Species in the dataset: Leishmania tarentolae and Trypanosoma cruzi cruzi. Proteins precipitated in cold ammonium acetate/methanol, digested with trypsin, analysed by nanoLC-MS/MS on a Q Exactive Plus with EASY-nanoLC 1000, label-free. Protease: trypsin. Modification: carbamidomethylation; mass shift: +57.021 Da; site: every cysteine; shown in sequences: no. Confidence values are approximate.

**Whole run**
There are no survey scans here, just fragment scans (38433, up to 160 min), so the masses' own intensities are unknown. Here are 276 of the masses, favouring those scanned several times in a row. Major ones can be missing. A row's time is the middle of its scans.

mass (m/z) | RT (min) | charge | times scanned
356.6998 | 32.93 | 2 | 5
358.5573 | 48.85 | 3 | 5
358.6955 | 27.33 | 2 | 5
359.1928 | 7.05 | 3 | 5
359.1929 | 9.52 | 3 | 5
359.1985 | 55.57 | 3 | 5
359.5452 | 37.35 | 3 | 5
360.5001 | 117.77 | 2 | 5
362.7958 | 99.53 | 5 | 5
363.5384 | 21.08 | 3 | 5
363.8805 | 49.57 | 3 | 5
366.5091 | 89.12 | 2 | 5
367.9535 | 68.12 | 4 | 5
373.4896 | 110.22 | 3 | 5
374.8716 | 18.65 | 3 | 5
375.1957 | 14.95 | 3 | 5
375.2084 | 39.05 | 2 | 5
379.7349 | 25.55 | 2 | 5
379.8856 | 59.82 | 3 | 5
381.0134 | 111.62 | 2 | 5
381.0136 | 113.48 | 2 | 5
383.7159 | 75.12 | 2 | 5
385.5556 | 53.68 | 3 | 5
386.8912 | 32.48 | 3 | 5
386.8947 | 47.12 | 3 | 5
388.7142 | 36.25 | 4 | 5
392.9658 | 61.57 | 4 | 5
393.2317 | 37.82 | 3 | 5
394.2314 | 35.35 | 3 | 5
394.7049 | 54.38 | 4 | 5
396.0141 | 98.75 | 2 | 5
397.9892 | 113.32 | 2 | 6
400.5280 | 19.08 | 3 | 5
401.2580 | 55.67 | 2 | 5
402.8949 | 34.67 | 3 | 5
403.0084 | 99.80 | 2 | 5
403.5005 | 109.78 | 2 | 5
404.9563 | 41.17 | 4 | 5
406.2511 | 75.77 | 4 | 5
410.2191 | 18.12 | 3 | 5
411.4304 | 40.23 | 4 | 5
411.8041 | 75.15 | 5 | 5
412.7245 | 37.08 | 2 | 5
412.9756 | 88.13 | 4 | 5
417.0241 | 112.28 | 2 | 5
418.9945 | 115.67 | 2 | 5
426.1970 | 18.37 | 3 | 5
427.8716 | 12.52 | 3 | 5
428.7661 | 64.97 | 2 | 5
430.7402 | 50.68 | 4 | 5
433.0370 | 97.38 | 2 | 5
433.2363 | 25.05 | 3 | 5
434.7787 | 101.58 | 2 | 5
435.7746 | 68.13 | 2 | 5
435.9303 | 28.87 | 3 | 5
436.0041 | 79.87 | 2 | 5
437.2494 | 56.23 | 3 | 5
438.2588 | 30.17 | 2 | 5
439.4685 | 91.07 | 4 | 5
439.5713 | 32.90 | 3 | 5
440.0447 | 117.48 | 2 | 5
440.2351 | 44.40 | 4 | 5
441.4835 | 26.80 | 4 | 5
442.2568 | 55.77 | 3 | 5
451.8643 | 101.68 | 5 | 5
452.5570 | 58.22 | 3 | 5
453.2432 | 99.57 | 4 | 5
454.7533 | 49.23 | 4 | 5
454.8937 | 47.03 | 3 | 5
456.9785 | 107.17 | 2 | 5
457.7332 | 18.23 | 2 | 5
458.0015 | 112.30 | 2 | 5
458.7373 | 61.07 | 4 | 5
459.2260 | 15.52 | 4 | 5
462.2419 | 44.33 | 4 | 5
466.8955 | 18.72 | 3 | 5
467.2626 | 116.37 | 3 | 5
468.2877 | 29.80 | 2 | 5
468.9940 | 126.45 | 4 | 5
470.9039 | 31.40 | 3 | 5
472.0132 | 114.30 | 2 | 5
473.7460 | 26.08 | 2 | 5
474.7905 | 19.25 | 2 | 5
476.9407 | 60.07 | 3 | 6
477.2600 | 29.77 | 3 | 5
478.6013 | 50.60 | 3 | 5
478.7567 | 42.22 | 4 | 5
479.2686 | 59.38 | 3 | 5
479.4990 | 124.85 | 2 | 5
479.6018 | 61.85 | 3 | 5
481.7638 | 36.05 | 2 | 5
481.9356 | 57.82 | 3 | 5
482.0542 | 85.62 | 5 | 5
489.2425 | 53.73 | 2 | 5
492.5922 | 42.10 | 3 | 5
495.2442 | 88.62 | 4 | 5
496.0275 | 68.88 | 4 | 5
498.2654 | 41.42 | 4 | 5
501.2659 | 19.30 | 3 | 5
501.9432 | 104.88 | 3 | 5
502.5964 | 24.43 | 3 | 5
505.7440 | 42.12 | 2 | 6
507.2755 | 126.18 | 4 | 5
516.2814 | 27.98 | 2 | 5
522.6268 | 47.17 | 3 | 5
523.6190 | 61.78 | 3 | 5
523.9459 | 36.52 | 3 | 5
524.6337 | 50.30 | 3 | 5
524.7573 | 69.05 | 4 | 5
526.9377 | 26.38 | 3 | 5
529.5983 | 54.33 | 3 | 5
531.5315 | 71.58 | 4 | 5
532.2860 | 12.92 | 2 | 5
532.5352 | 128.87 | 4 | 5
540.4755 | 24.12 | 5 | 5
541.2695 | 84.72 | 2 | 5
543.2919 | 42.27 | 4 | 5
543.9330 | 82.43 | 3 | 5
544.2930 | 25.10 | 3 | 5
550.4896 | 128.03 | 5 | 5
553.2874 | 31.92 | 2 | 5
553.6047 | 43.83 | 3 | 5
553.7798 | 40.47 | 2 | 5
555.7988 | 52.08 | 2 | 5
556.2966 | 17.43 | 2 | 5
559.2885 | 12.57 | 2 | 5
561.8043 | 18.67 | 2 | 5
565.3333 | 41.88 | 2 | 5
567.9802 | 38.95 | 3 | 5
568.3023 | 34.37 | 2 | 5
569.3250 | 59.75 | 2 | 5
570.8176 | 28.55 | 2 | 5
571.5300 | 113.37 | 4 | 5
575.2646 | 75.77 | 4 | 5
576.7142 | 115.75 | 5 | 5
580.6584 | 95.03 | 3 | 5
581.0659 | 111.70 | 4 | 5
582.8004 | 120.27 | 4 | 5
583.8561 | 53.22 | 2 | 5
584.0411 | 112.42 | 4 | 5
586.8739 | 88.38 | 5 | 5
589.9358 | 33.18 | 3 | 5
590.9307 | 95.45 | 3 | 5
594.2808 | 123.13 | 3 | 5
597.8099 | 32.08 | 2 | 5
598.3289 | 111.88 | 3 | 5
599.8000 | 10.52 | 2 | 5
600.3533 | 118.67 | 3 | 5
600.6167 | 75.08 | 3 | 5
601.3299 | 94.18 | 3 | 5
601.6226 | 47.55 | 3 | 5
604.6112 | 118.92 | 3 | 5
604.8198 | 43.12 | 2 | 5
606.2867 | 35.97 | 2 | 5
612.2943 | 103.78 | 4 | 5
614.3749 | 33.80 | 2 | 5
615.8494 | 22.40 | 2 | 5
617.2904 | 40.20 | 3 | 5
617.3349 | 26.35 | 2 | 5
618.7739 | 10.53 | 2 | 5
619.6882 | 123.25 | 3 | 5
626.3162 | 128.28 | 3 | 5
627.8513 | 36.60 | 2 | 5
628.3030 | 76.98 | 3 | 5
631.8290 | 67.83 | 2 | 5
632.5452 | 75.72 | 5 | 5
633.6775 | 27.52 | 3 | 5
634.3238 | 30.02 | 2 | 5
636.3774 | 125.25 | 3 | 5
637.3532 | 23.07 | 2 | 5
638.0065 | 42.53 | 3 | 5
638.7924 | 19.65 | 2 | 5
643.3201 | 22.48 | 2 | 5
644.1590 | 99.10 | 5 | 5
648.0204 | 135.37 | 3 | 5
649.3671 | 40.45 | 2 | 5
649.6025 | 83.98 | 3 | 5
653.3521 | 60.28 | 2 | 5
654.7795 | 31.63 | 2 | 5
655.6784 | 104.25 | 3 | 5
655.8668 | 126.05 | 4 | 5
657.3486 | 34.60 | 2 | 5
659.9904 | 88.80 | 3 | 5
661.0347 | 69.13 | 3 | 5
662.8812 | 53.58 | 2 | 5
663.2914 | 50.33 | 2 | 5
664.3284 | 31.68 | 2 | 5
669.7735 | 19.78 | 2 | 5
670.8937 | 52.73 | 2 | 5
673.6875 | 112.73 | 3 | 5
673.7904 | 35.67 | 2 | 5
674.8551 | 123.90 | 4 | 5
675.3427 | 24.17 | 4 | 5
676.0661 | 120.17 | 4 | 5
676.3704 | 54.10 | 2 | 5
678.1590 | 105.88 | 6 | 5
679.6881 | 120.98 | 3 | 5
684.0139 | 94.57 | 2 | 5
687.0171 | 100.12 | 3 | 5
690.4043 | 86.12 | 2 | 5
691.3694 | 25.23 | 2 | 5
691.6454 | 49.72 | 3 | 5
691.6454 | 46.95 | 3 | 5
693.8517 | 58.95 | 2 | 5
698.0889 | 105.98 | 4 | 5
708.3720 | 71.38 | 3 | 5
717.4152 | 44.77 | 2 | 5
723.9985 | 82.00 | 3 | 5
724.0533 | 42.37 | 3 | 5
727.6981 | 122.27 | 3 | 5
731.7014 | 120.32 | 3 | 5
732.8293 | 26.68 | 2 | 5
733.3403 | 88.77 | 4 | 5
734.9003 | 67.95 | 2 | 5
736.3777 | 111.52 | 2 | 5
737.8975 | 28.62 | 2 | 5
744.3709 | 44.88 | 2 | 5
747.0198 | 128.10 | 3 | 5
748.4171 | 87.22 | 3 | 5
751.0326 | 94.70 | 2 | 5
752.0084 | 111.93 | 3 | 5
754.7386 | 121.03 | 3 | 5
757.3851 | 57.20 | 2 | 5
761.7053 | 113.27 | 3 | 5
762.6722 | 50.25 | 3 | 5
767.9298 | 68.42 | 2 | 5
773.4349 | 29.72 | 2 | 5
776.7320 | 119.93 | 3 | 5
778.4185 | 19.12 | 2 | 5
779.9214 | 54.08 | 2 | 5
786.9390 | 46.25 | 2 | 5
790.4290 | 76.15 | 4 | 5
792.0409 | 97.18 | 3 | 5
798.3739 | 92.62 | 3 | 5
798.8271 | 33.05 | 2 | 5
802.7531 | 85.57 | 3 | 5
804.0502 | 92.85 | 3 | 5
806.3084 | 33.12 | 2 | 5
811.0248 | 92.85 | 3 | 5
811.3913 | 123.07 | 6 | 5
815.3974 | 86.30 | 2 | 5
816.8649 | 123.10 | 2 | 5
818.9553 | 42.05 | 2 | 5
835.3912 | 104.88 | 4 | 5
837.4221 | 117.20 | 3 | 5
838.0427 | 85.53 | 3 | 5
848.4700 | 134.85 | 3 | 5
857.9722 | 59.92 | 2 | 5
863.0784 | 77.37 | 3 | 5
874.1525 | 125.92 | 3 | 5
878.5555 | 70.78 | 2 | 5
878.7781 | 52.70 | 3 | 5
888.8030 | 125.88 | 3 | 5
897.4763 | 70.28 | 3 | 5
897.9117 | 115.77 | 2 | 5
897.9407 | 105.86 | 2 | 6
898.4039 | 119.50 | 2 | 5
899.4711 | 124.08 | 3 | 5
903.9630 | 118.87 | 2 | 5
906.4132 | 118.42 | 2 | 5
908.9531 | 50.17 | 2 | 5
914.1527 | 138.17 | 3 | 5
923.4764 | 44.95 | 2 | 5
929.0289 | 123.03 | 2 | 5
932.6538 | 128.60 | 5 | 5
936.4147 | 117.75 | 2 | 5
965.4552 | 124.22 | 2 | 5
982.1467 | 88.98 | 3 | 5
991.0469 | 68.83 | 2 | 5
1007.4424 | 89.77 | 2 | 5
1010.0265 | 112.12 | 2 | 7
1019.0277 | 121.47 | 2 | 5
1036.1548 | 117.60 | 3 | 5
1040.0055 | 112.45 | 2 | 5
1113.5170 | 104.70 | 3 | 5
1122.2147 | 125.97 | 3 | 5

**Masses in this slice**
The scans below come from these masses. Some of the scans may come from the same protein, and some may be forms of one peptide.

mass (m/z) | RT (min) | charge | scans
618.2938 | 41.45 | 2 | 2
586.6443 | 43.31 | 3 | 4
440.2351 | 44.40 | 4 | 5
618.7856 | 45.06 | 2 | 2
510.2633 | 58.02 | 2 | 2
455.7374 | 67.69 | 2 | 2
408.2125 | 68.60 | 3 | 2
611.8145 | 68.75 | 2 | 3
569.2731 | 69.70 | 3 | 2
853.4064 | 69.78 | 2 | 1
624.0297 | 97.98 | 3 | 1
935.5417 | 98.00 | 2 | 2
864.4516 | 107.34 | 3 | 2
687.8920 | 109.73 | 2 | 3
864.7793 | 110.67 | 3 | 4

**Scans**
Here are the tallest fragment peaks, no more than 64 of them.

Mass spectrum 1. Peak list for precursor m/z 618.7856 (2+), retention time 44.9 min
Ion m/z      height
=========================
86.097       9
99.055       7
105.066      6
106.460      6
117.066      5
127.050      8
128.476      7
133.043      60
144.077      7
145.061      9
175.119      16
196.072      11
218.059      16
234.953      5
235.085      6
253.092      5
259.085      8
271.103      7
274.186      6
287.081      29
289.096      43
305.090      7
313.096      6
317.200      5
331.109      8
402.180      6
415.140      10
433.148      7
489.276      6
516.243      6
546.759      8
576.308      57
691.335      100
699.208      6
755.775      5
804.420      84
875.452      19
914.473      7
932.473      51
Interpreted peaks: 175.119 = y1 +R, 274.186 = y2 +V, 489.276 = y4 +NT, 576.308 = y5 +S, 691.335 = y6 +N(deam), 804.420 = y7 +L, 875.452 = y8 +A, 932.473 = y9 +G, 546.759 = y10^2 +C, 145.061 = b2 +GS, 305.090 = b3 +C, 433.148 = b5 +GA, 914.473 = y9-H2O, 127.050 = b2-H2O, 287.081 = b3-H2O, 415.140 = b5-H2O, 117.066 = a2, 218.059 = internal CG, 289.096 = internal CGA, 402.180 = internal CGAL, 86.097 = Imm-L/I, 133.043 = Imm-C(cam)
Candidate: GSCGALN(deam)SNTVR
Match probability: 99%
Protein: Putative ATP synthase F1 subunit gamma protein (C3747_80g9, A0A2V2WL20, Trypanosoma cruzi)

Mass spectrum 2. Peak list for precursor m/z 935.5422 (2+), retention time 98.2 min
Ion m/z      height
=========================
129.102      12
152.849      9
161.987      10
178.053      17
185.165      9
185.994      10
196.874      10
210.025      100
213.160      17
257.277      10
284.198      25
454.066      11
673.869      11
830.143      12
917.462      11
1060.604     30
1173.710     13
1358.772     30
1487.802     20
Interpreted peaks: 1060.604 = y9, 1173.710 = y10 +L, 1358.772 = y12 +GQ, 1487.802 = y13 +E, 213.160 = b2 +LV, 284.198 = b3 +A, 185.165 = a2
Candidate: LVAVEGQLTNISTLKQR
Match probability: 90%
Protein: Putative ATP synthase F1 subunit gamma protein (C3747_80g9, A0A2V2WL20, Trypanosoma cruzi)

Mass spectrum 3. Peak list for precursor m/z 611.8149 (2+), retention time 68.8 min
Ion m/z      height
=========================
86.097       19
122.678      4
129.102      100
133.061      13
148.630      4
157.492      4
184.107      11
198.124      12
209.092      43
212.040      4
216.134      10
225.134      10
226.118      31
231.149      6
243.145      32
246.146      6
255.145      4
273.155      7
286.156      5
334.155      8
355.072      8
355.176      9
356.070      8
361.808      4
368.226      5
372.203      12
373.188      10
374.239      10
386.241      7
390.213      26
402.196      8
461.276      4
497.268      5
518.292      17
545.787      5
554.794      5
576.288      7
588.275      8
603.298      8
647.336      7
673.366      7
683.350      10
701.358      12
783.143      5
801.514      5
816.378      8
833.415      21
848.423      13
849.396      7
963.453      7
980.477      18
Interpreted peaks: 133.061 = y1 +N, 246.146 = y2 +I, 374.239 = y3 +K, 461.276 = y4 +S, 518.292 = y5 +G, 647.336 = y6 +E, 833.415 = y7 +W, 980.477 = y8 +F, 554.794 = y9^2 +K, 243.145 = b2 +NK, 390.213 = b3 +F, 576.288 = b4 +W, 849.396 = b7 +EGS, 545.787 = b9^2 +KI, 816.378 = y7-NH3, 963.453 = y8-NH3, 225.134 = b2-H2O, 226.118 = b2-NH3, 372.203 = b3-H2O, 373.188 = b3-NH3, 603.298 = prec-NH3^2, 198.124 = internal SK-H2O, 216.134 = internal SK, 255.145 = internal GSK-H2O, 273.155 = internal GSK, 334.155 = internal FW, 386.241 = internal GSKI, 402.196 = internal EGSK, 86.097 = Imm-L/I
Candidate: NKFWEGSKIN
Match probability: 99%
Protein: Putative ATP synthase F1 subunit gamma protein (C3747_80g9, A0A2V2WL20, Trypanosoma cruzi)

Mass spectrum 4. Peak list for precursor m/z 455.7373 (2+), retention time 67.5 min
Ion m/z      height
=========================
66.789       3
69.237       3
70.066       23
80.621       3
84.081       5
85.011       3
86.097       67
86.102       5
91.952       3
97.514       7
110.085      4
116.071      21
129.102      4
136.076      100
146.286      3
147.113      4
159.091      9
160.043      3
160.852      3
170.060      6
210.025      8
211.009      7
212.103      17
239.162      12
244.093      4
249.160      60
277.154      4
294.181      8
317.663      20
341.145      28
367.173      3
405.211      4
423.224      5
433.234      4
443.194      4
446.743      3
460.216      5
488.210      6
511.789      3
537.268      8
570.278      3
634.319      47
Interpreted peaks: 147.113 = y1 +K, 294.181 = y2 +F, 423.224 = y3 +E, 537.268 = y4 +N, 634.319 = y5 +P, 317.663 = y5^2, 277.154 = b2 +LY, 129.102 = y1-H2O, 405.211 = y3-H2O, 249.160 = a2, 212.103 = internal PN, 244.093 = internal NE, 341.145 = internal PNE, 488.210 = internal PNEF, 70.066 = Imm-P, 84.081 = Imm-K-NH3, 86.097 = Imm-L/I, 136.076 = Imm-Y
Candidate: LYPNEFK
Match probability: 99%
Protein: Putative ATP synthase F1 subunit gamma protein (C3747_80g9, A0A2V2WL20, Trypanosoma cruzi)

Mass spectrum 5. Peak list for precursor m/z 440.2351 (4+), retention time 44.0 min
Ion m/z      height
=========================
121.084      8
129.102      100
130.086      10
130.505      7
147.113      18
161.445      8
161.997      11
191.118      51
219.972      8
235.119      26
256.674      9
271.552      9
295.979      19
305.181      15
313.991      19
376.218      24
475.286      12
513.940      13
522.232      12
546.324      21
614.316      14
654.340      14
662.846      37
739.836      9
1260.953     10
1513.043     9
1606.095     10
Interpreted peaks: 147.113 = y1 +K, 305.181 = y3 +SA, 376.218 = y4 +A, 475.286 = y5 +V, 546.324 = y6 +A, 614.316 = y12^2, 662.846 = y13^2 +P, 513.940 = y15^3 +SK, 129.102 = y1-H2O, 130.086 = y1-NH3, 191.118 = a2, 235.119 = internal PH, 522.232 = internal PHASE
Candidate: AFSKPHASEKEAVASAK
Match probability: 99%
Protein: Putative ATP synthase F1 subunit gamma protein (C3747_80g9, A0A2V2WL20, Trypanosoma cruzi)

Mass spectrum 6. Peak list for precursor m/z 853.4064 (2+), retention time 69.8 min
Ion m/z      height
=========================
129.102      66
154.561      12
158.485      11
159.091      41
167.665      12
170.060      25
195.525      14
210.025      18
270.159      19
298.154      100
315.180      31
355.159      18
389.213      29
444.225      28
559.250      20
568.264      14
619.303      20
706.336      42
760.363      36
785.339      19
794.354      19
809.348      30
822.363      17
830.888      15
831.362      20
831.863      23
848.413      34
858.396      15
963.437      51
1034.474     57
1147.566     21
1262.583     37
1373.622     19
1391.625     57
Interpreted peaks: 389.213 = y3 +NQK, 619.303 = y5 +TE, 706.336 = y6 +S, 848.413 = y8 +AA, 963.437 = y9 +D, 1034.474 = y10 +A, 1147.566 = y11 +L, 1262.583 = y12 +D, 1391.625 = y13 +E, 760.363 = y14^2 +K, 315.180 = b2 +WK, 444.225 = b3 +E, 559.250 = b4 +D, 858.396 = b7 +LAD, 129.102 = y1-H2O, 1373.622 = y13-H2O, 298.154 = b2-NH3, 159.091 = Imm-W
Candidate: WKEDLADAASTENQK
Match probability: 99%
Protein: Putative ATP synthase F1 subunit gamma protein (C3747_80g9, A0A2V2WL20, Trypanosoma cruzi)

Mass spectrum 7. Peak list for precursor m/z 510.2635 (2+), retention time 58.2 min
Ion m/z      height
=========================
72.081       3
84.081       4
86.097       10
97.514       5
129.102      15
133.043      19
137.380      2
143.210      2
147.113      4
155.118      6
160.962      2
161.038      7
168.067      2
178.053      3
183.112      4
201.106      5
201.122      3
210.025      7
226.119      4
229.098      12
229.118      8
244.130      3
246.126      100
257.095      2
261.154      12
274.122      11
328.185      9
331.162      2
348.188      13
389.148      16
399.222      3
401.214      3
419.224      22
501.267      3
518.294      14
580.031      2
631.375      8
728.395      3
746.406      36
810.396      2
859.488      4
Interpreted peaks: 147.113 = y1 +K, 261.154 = y2 +N, 348.188 = y3 +S, 419.224 = y4 +A, 518.294 = y5 +V, 631.375 = y6 +L, 746.406 = y7 +D, 859.488 = y8 +I, 274.122 = b2 +CI, 389.148 = b3 +D, 129.102 = y1-H2O, 244.130 = y2-NH3, 331.162 = y3-NH3, 401.214 = y4-H2O, 728.395 = y7-H2O, 133.043 = a1, 246.126 = a2, 201.122 = internal ID-CO, 229.118 = internal ID, 328.185 = internal DLV, 399.222 = internal DLVA, 72.081 = Imm-V, 84.081 = Imm-K-NH3, 86.097 = Imm-L/I
Candidate: CIDLVASNK
Match probability: 99%
Protein: Putative ATP synthase F1 subunit gamma protein (C3747_80g9, A0A2V2WL20, Trypanosoma cruzi)

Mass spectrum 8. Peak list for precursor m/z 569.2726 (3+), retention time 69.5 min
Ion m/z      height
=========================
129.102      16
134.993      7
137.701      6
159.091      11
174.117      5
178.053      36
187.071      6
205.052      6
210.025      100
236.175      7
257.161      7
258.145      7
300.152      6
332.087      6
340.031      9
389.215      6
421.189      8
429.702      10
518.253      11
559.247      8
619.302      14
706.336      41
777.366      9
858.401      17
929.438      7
The same neutral mass as scan 6, in a different charge state and at about the same time. Shared peaks include that scan's b4, b7, y3, y5 and y6.
Interpreted peaks: 389.215 = y3 +NQK, 518.253 = y4 +E, 619.302 = y5 +T, 706.336 = y6 +S, 777.366 = y7 +A, 559.247 = b4, 858.401 = b7 +LAD, 429.702 = b7^2, 929.438 = b8 +A, 129.102 = y1-H2O, 257.161 = y2-H2O, 258.145 = y2-NH3, 421.189 = b7-NH3^2, 187.071 = internal AD, 300.152 = internal DLA, 159.091 = Imm-W
Candidate: WKEDLADAASTENQK
Match probability: 99%
Protein: Putative ATP synthase F1 subunit gamma protein (C3747_80g9, A0A2V2WL20, Trypanosoma cruzi)

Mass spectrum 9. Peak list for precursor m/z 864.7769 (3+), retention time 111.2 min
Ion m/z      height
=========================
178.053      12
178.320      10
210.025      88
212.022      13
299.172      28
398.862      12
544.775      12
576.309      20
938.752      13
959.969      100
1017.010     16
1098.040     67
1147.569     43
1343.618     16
Interpreted peaks: 576.309 = y5, 959.969 = y18^2, 1098.040 = y20^2 +YI, 1147.569 = y21^2 +V, 299.172 = b3 +NAL
Candidate: NALVYIPITTNRGSCGALN(deam)SNTVR
Match probability: 40%
Alternatives: NALVYIPITTN(deam)RGSCGALNSNTVR [15%]
Positional isomers that this scan does not fully resolve.
Protein: Putative ATP synthase F1 subunit gamma protein (C3747_80g9, A0A2V2WL20, Trypanosoma cruzi), if the peptide is right

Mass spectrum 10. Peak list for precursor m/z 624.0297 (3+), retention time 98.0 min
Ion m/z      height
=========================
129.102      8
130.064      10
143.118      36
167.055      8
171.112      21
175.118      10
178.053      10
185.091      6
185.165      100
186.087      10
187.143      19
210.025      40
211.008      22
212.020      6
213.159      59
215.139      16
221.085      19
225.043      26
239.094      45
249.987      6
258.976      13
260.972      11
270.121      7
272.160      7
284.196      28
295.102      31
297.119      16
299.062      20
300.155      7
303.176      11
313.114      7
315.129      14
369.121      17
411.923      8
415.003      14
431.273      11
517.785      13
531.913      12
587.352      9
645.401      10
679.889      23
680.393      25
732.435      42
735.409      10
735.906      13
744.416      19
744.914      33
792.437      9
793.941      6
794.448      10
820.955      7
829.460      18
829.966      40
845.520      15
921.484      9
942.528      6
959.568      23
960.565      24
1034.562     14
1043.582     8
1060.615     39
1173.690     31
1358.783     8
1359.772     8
The same neutral mass as scan 2, in a different charge state and at about the same time. The peaks in common include that scan's b2, b3, y9, y10 and y12.
Interpreted peaks: 175.118 = y1 +R, 303.176 = y2 +Q, 431.273 = y3 +K, 645.401 = y5 +TL, 732.435 = y6 +S, 845.520 = y7 +I, 959.568 = y8 +N, 1060.615 = y9 +T, 1173.690 = y10 +L, 587.352 = y10^2, 1358.783 = y12 +GQ, 679.889 = y12^2, 744.416 = y13^2 +E, 793.941 = y14^2 +V, 829.460 = y15^2 +A, 213.159 = b2 +LV, 284.196 = b3 +A, 942.528 = y8-NH3, 1043.582 = y9-NH3, 735.409 = y13-H2O^2, 735.906 = y13-NH3^2, 820.955 = y15-NH3^2, 185.165 = a2, 143.118 = internal VA-CO, 171.112 = internal VA, 186.087 = internal GQ, 187.143 = internal LT-CO, 215.139 = internal LT, 297.119 = internal EGQ-H2O, 300.155 = internal AVE, 315.129 = internal EGQ, 680.393 = y12^2 iso1, 744.914 = y13^2 iso1, 794.448 = y14^2 iso1, 960.565 = y8 iso1
Candidate: LVAVEGQLTNISTLKQR
Match probability: 99%
Protein: Putative ATP synthase F1 subunit gamma protein (C3747_80g9, A0A2V2WL20, Trypanosoma cruzi)

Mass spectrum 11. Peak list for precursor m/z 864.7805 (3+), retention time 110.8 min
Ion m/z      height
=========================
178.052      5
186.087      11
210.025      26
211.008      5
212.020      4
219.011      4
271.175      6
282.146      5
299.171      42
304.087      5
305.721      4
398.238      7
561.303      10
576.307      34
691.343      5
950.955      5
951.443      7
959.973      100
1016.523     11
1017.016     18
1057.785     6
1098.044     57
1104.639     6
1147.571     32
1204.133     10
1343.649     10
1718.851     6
Interpreted peaks: 576.307 = y5, 691.343 = y6 +N(deam), 959.973 = y18^2, 1016.523 = y19^2 +I, 1098.044 = y20^2 +Y, 1147.571 = y21^2 +V, 1204.133 = y22^2 +L, 186.087 = b2 +NA, 299.171 = b3 +L, 398.238 = b4 +V, 561.303 = b5 +Y, 950.955 = y18-H2O^2, 951.443 = y18-NH3^2, 282.146 = b3-NH3, 271.175 = a3, 1017.016 = y19^2 iso1
Candidate: NALVYIPITTNRGSCGALN(deam)SNTVR
Match probability: 80%
Alternatives: NALVYIPITTN(deam)RGSCGALNSNTVR [5%]
Positional isomers that this scan does not fully resolve.
Protein: Putative ATP synthase F1 subunit gamma protein (C3747_80g9, A0A2V2WL20, Trypanosoma cruzi)

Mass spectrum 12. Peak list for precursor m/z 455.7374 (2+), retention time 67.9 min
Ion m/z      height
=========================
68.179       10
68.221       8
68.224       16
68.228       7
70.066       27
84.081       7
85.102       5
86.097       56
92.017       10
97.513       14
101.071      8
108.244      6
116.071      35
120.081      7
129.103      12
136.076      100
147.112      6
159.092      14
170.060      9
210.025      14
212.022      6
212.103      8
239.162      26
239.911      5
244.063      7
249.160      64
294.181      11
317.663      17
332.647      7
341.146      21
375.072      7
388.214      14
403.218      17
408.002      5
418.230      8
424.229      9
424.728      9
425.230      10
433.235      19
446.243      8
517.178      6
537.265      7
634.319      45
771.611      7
Same precursor as scan 4 and at about the same time. The peaks in common include scan 4's y1, y2, y4, y5 and y5^2.
Interpreted peaks: 147.112 = y1 +K, 294.181 = y2 +F, 537.265 = y4 +NE, 634.319 = y5 +P, 317.663 = y5^2, 129.103 = y1-H2O, 249.160 = a2, 212.103 = internal PN, 341.146 = internal PNE, 70.066 = Imm-P, 84.081 = Imm-K-NH3, 86.097 = Imm-L/I, 120.081 = Imm-F, 136.076 = Imm-Y
Candidate: LYPNEFK
Match probability: 85%
Protein: Putative ATP synthase F1 subunit gamma protein (C3747_80g9, A0A2V2WL20, Trypanosoma cruzi)

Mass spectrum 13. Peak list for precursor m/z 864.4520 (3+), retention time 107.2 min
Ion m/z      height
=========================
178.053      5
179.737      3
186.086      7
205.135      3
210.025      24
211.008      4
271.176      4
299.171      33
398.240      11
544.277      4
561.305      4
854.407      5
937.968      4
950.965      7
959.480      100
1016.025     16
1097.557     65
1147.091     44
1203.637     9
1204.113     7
Interpreted peaks: 854.407 = y16^2, 959.480 = y18^2 +PI, 1016.025 = y19^2 +I, 1097.557 = y20^2 +Y, 1147.091 = y21^2 +V, 1203.637 = y22^2 +L, 186.086 = b2 +NA, 299.171 = b3 +L, 398.240 = b4 +V, 561.305 = b5 +Y, 950.965 = y18-NH3^2, 544.277 = b5-NH3, 271.176 = a3
Candidate: NALVYIPITTNRGSCGALNSNTVR
Match probability: 90%
Protein: Putative ATP synthase F1 subunit gamma protein (C3747_80g9, A0A2V2WL20, Trypanosoma cruzi)

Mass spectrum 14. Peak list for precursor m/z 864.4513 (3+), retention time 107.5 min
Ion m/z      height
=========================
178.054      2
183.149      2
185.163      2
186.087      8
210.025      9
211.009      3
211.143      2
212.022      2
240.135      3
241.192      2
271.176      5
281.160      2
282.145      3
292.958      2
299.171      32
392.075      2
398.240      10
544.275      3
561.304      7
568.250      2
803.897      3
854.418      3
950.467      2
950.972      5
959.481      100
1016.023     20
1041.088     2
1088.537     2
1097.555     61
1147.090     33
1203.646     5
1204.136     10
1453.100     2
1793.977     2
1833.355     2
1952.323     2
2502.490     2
The same precursor as scan 13 and at about the same time. Shared peaks include that scan's b3, b4, b5, y16^2, y18^2, y19^2, y20^2 and y21^2.
Interpreted peaks: 803.897 = y15^2, 854.418 = y16^2 +T, 959.481 = y18^2 +PI, 1016.023 = y19^2 +I, 1097.555 = y20^2 +Y, 1147.090 = y21^2 +V, 186.087 = b2 +NA, 299.171 = b3 +L, 398.240 = b4 +V, 561.304 = b5 +Y, 950.972 = y18-NH3^2, 281.160 = b3-H2O, 282.145 = b3-NH3, 544.275 = b5-NH3, 271.176 = a3, 183.149 = internal IP-CO, 211.143 = internal IP
Candidate: NALVYIPITTNRGSCGALNSNTVR
Match probability: 90%
Protein: Putative ATP synthase F1 subunit gamma protein (C3747_80g9, A0A2V2WL20, Trypanosoma cruzi)

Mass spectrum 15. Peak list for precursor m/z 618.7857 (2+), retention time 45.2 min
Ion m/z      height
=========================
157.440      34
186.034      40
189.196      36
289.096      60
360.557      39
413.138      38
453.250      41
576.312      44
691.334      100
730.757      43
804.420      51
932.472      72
Same precursor as scan 1 and at about the same time. Shared peaks include that scan's y5, y6, y7 and y9.
Interpreted peaks: 576.312 = y5, 691.334 = y6 +N(deam), 804.420 = y7 +L, 932.472 = y9 +GA, 289.096 = internal CGA
Candidate: GSCGALN(deam)SNTVR
Match probability: 85%
Protein: Putative ATP synthase F1 subunit gamma protein (C3747_80g9, A0A2V2WL20, Trypanosoma cruzi)

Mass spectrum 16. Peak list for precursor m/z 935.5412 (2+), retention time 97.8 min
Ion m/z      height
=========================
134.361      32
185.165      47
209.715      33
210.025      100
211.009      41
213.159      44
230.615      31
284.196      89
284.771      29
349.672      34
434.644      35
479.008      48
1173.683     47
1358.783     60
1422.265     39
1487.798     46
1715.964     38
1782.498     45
The same neutral mass as scan 10, at another charge and at about the same time. Shared peaks include that scan's b2, b3, y10 and y12.
Interpreted peaks: 1173.683 = y10, 1358.783 = y12 +GQ, 1487.798 = y13 +E, 213.159 = b2 +LV, 284.196 = b3 +A, 185.165 = a2
Candidate: LVAVEGQLTNISTLKQR
Match probability: 90%
Protein: Putative ATP synthase F1 subunit gamma protein (C3747_80g9, A0A2V2WL20, Trypanosoma cruzi)

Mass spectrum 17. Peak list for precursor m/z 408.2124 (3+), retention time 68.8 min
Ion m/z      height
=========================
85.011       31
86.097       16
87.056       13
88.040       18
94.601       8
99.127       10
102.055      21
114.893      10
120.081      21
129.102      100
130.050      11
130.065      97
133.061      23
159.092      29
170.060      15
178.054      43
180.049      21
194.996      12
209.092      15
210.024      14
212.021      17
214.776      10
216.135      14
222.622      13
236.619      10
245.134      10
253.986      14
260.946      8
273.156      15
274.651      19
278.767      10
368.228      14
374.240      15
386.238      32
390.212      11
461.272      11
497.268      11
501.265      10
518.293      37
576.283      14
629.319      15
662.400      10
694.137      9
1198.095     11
The same neutral mass as scan 3, in a different charge state and at about the same time. Recurring here: that scan's b3, y1, y3, y4 and y5.
Interpreted peaks: 133.061 = y1 +N, 374.240 = y3 +KI, 461.272 = y4 +S, 518.293 = y5 +G, 390.212 = b3 +NKF, 501.265 = y5-NH3, 629.319 = y6-H2O, 87.056 = a1, 273.156 = internal GSK, 386.238 = internal GSKI, 86.097 = Imm-L/I, 102.055 = Imm-E, 120.081 = Imm-F, 159.092 = Imm-W
Candidate: NKFWEGSKIN
Match probability: 99%
Protein: Putative ATP synthase F1 subunit gamma protein (C3747_80g9, A0A2V2WL20, Trypanosoma cruzi)

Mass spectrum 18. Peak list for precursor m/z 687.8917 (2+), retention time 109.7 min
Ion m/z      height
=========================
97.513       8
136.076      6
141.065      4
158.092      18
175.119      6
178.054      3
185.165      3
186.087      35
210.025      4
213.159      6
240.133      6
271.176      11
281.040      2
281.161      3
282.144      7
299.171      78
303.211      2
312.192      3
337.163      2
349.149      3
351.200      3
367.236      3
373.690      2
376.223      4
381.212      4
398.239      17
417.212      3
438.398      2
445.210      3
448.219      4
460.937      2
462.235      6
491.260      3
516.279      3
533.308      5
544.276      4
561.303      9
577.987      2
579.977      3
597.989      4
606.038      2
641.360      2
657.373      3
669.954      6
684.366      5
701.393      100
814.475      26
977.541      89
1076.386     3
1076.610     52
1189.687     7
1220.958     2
Against scan 14, this peptide measures about 1216.56 Da lighter. Recurring here: that scan's b2, b3, b4 and b5. Shifted by that mass, divided by the ion's charge: scan 14's y18^2 to 351.200 (y6^2 here).
Interpreted peaks: 175.119 = y1 +R, 491.260 = y4 +TTN, 701.393 = y6 +PI, 351.200 = y6^2, 814.475 = y7 +I, 977.541 = y8 +Y, 1076.610 = y9 +V, 1189.687 = y10 +L, 186.087 = b2 +NA, 299.171 = b3 +L, 398.239 = b4 +V, 561.303 = b5 +Y, 684.366 = y6-NH3, 281.161 = b3-H2O, 282.144 = b3-NH3, 381.212 = b4-NH3, 544.276 = b5-NH3, 158.092 = a2, 271.176 = a3, 533.308 = a5, 185.165 = internal LV-CO, 213.159 = internal LV, 312.192 = internal PIT, 376.223 = internal LVY, 136.076 = Imm-Y
Candidate: NALVYIPITTNR
Match probability: 99%
Protein: Putative ATP synthase F1 subunit gamma protein (C3747_80g9, A0A2V2WL20, Trypanosoma cruzi)

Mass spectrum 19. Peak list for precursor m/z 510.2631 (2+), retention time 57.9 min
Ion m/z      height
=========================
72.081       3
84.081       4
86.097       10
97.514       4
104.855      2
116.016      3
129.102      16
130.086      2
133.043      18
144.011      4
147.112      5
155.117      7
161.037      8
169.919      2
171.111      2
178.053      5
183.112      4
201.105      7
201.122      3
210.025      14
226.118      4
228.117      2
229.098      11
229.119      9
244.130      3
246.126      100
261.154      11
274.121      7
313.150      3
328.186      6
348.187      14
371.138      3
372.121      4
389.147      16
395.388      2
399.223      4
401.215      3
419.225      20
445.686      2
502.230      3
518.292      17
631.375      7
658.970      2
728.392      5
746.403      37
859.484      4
Same precursor as scan 7 and at about the same time. Shared peaks include that scan's y1, y2, y3, y4, y5, y6, y7 and y8.
Interpreted peaks: 147.112 = y1 +K, 261.154 = y2 +N, 348.187 = y3 +S, 419.225 = y4 +A, 518.292 = y5 +V, 631.375 = y6 +L, 746.403 = y7 +D, 859.484 = y8 +I, 274.121 = b2 +CI, 389.147 = b3 +D, 502.230 = b4 +L, 129.102 = y1-H2O, 130.086 = y1-NH3, 244.130 = y2-NH3, 401.215 = y4-H2O, 728.392 = y7-H2O, 371.138 = b3-H2O, 133.043 = a1, 246.126 = a2, 171.111 = internal VA, 201.122 = internal ID-CO, 229.119 = internal ID, 328.186 = internal DLV, 399.223 = internal DLVA, 72.081 = Imm-V, 84.081 = Imm-K-NH3, 86.097 = Imm-L/I
Candidate: CIDLVASNK
Match probability: 99%
Protein: Putative ATP synthase F1 subunit gamma protein (C3747_80g9, A0A2V2WL20, Trypanosoma cruzi)

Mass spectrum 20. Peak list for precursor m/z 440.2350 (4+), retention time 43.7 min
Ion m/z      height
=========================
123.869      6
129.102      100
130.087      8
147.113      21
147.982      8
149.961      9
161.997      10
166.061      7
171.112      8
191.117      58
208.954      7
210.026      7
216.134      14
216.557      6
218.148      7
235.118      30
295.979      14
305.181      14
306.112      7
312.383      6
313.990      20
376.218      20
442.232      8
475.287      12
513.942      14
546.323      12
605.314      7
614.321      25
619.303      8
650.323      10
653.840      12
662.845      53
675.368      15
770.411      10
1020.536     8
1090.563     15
The same precursor as scan 5 and at about the same time. The peaks in common include that scan's y1, y3, y4, y5, y6, y12^2, y13^2 and y15^3.
Interpreted peaks: 147.113 = y1 +K, 218.148 = y2 +A, 305.181 = y3 +S, 376.218 = y4 +A, 475.287 = y5 +V, 546.323 = y6 +A, 675.368 = y7 +E, 1090.563 = y11, 614.321 = y12^2 +H, 662.845 = y13^2 +P, 442.232 = y13^3, 770.411 = y15^2 +SK, 513.942 = y15^3, 129.102 = y1-H2O, 130.087 = y1-NH3, 605.314 = y12-H2O^2, 653.840 = y13-H2O^2, 191.117 = a2, 171.112 = internal AV, 216.134 = internal SK, 235.118 = internal PH, 650.323 = internal PHASEK
Candidate: AFSKPHASEKEAVASAK
Match probability: 99%
Protein: Putative ATP synthase F1 subunit gamma protein (C3747_80g9, A0A2V2WL20, Trypanosoma cruzi)

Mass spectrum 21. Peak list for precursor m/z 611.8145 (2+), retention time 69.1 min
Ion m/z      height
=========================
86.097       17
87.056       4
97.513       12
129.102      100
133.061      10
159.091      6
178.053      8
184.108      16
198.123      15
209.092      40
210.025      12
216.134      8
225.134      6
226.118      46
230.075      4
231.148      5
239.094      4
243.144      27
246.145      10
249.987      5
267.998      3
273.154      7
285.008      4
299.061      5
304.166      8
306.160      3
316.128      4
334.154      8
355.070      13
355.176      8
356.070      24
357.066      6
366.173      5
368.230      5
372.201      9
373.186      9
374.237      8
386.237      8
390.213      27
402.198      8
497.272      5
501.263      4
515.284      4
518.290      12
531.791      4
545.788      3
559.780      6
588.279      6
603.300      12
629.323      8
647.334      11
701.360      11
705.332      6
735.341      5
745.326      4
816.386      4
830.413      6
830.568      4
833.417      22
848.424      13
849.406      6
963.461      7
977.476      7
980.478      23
The same precursor as scan 3 and at about the same time. Shared peaks include scan 3's b9^2, y1, y2, y3, y5, y6, y7 and y8.
Interpreted peaks: 133.061 = y1 +N, 246.145 = y2 +I, 374.237 = y3 +K, 518.290 = y5 +GS, 647.334 = y6 +E, 833.417 = y7 +W, 980.478 = y8 +F, 243.144 = b2 +NK, 390.213 = b3 +F, 705.332 = b5 +WE, 977.476 = b8 +GSK, 545.788 = b9^2 +I, 501.263 = y5-NH3, 629.323 = y6-H2O, 816.386 = y7-NH3, 963.461 = y8-NH3, 225.134 = b2-H2O, 226.118 = b2-NH3, 372.201 = b3-H2O, 373.186 = b3-NH3, 745.326 = b6-NH3, 87.056 = a1, 603.300 = prec-NH3^2, 198.123 = internal SK-H2O, 216.134 = internal SK, 273.154 = internal GSK, 306.160 = internal FW-CO, 316.128 = internal WE, 334.154 = internal FW, 386.237 = internal GSKI, 402.198 = internal EGSK, 86.097 = Imm-L/I, 159.091 = Imm-W
Candidate: NKFWEGSKIN
Match probability: 99%
Protein: Putative ATP synthase F1 subunit gamma protein (C3747_80g9, A0A2V2WL20, Trypanosoma cruzi)

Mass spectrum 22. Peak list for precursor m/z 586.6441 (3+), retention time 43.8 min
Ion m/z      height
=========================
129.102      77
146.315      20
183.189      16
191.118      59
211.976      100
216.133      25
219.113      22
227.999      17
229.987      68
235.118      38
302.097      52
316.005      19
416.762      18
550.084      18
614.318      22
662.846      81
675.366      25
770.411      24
The same neutral mass as scan 20, at another charge and at about the same time. Shared peaks include that scan's y7, y12^2, y13^2 and y15^2.
Interpreted peaks: 675.366 = y7, 614.318 = y12^2, 662.846 = y13^2 +P, 770.411 = y15^2 +SK, 219.113 = b2 +AF, 129.102 = y1-H2O, 191.118 = a2
Candidate: AFSKPHASEKEAVASAK
Match probability: 90%
Protein: Putative ATP synthase F1 subunit gamma protein (C3747_80g9, A0A2V2WL20, Trypanosoma cruzi)

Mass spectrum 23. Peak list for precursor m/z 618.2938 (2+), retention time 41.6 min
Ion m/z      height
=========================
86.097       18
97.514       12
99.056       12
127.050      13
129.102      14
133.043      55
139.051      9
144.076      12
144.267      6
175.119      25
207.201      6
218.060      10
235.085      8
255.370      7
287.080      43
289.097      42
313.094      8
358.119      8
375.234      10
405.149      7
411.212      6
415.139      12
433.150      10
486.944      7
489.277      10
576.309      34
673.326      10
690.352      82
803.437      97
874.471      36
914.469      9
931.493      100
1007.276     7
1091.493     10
Compared with scan 1, the neutral mass is about 0.98 Da lighter. The peaks in common include that scan's b5, y1, y4 and y5. Shifted by that mass: scan 1's y6 to 690.352, y7 to 803.437, y8 to 874.471, y9 to 931.493.
Interpreted peaks: 175.119 = y1 +R, 375.234 = y3 +TV, 489.277 = y4 +N, 576.309 = y5 +S, 690.352 = y6 +N, 803.437 = y7 +L, 874.471 = y8 +A, 931.493 = y9 +G, 433.150 = b5, 673.326 = y6-NH3, 914.469 = y9-NH3, 127.050 = b2-H2O, 287.080 = b3-H2O, 415.139 = b5-H2O, 218.060 = internal CG, 289.097 = internal CGA, 86.097 = Imm-L/I, 133.043 = Imm-C(cam)
Candidate: GSCGALNSNTVR
Match probability: 99%
Protein: Putative ATP synthase F1 subunit gamma protein (C3747_80g9, A0A2V2WL20, Trypanosoma cruzi)

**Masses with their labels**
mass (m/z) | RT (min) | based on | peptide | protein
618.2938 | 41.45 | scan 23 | GSCGALNSNTVR | Putative ATP synthase F1 subunit gamma protein (A0A2V2WL20)
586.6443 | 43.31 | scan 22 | AFSKPHASEKEAVASAK | Putative ATP synthase F1 subunit gamma protein (A0A2V2WL20)
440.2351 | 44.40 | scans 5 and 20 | AFSKPHASEKEAVASAK | Putative ATP synthase F1 subunit gamma protein (A0A2V2WL20)
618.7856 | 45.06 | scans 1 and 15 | GSCGALN(deam)SNTVR | Putative ATP synthase F1 subunit gamma protein (A0A2V2WL20)
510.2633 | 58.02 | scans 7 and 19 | CIDLVASNK | Putative ATP synthase F1 subunit gamma protein (A0A2V2WL20)
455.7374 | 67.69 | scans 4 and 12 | LYPNEFK | Putative ATP synthase F1 subunit gamma protein (A0A2V2WL20)
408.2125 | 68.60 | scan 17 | NKFWEGSKIN | Putative ATP synthase F1 subunit gamma protein (A0A2V2WL20)
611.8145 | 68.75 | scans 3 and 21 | NKFWEGSKIN | Putative ATP synthase F1 subunit gamma protein (A0A2V2WL20)
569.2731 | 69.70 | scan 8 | WKEDLADAASTENQK | Putative ATP synthase F1 subunit gamma protein (A0A2V2WL20)
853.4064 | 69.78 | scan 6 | WKEDLADAASTENQK | Putative ATP synthase F1 subunit gamma protein (A0A2V2WL20)
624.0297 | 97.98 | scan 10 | LVAVEGQLTNISTLKQR | Putative ATP synthase F1 subunit gamma protein (A0A2V2WL20)
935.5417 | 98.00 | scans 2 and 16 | LVAVEGQLTNISTLKQR | Putative ATP synthase F1 subunit gamma protein (A0A2V2WL20)
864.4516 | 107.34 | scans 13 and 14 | NALVYIPITTNRGSCGALNSNTVR | Putative ATP synthase F1 subunit gamma protein (A0A2V2WL20)
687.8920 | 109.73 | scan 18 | NALVYIPITTNR | Putative ATP synthase F1 subunit gamma protein (A0A2V2WL20)
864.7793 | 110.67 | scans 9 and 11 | NALVYIPITTNRGSCGALN(deam)SNTVR (site uncertain) | Putative ATP synthase F1 subunit gamma protein (A0A2V2WL20)

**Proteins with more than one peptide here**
- Scans 1, 2, 3, 4, 5, 6, 7, 8, 10, 11, 12, 13, 14, 15, 16, 17, 18, 19, 20, 21, 22 and 23: 9 peptides of Putative ATP synthase F1 subunit gamma protein (C3747_80g9, A0A2V2WL20, Trypanosoma cruzi). These scans cover residues 53-102, 119-125, 184-198, 243-259 and 297-306 of its 306 residues. Scan 9 may belong here too.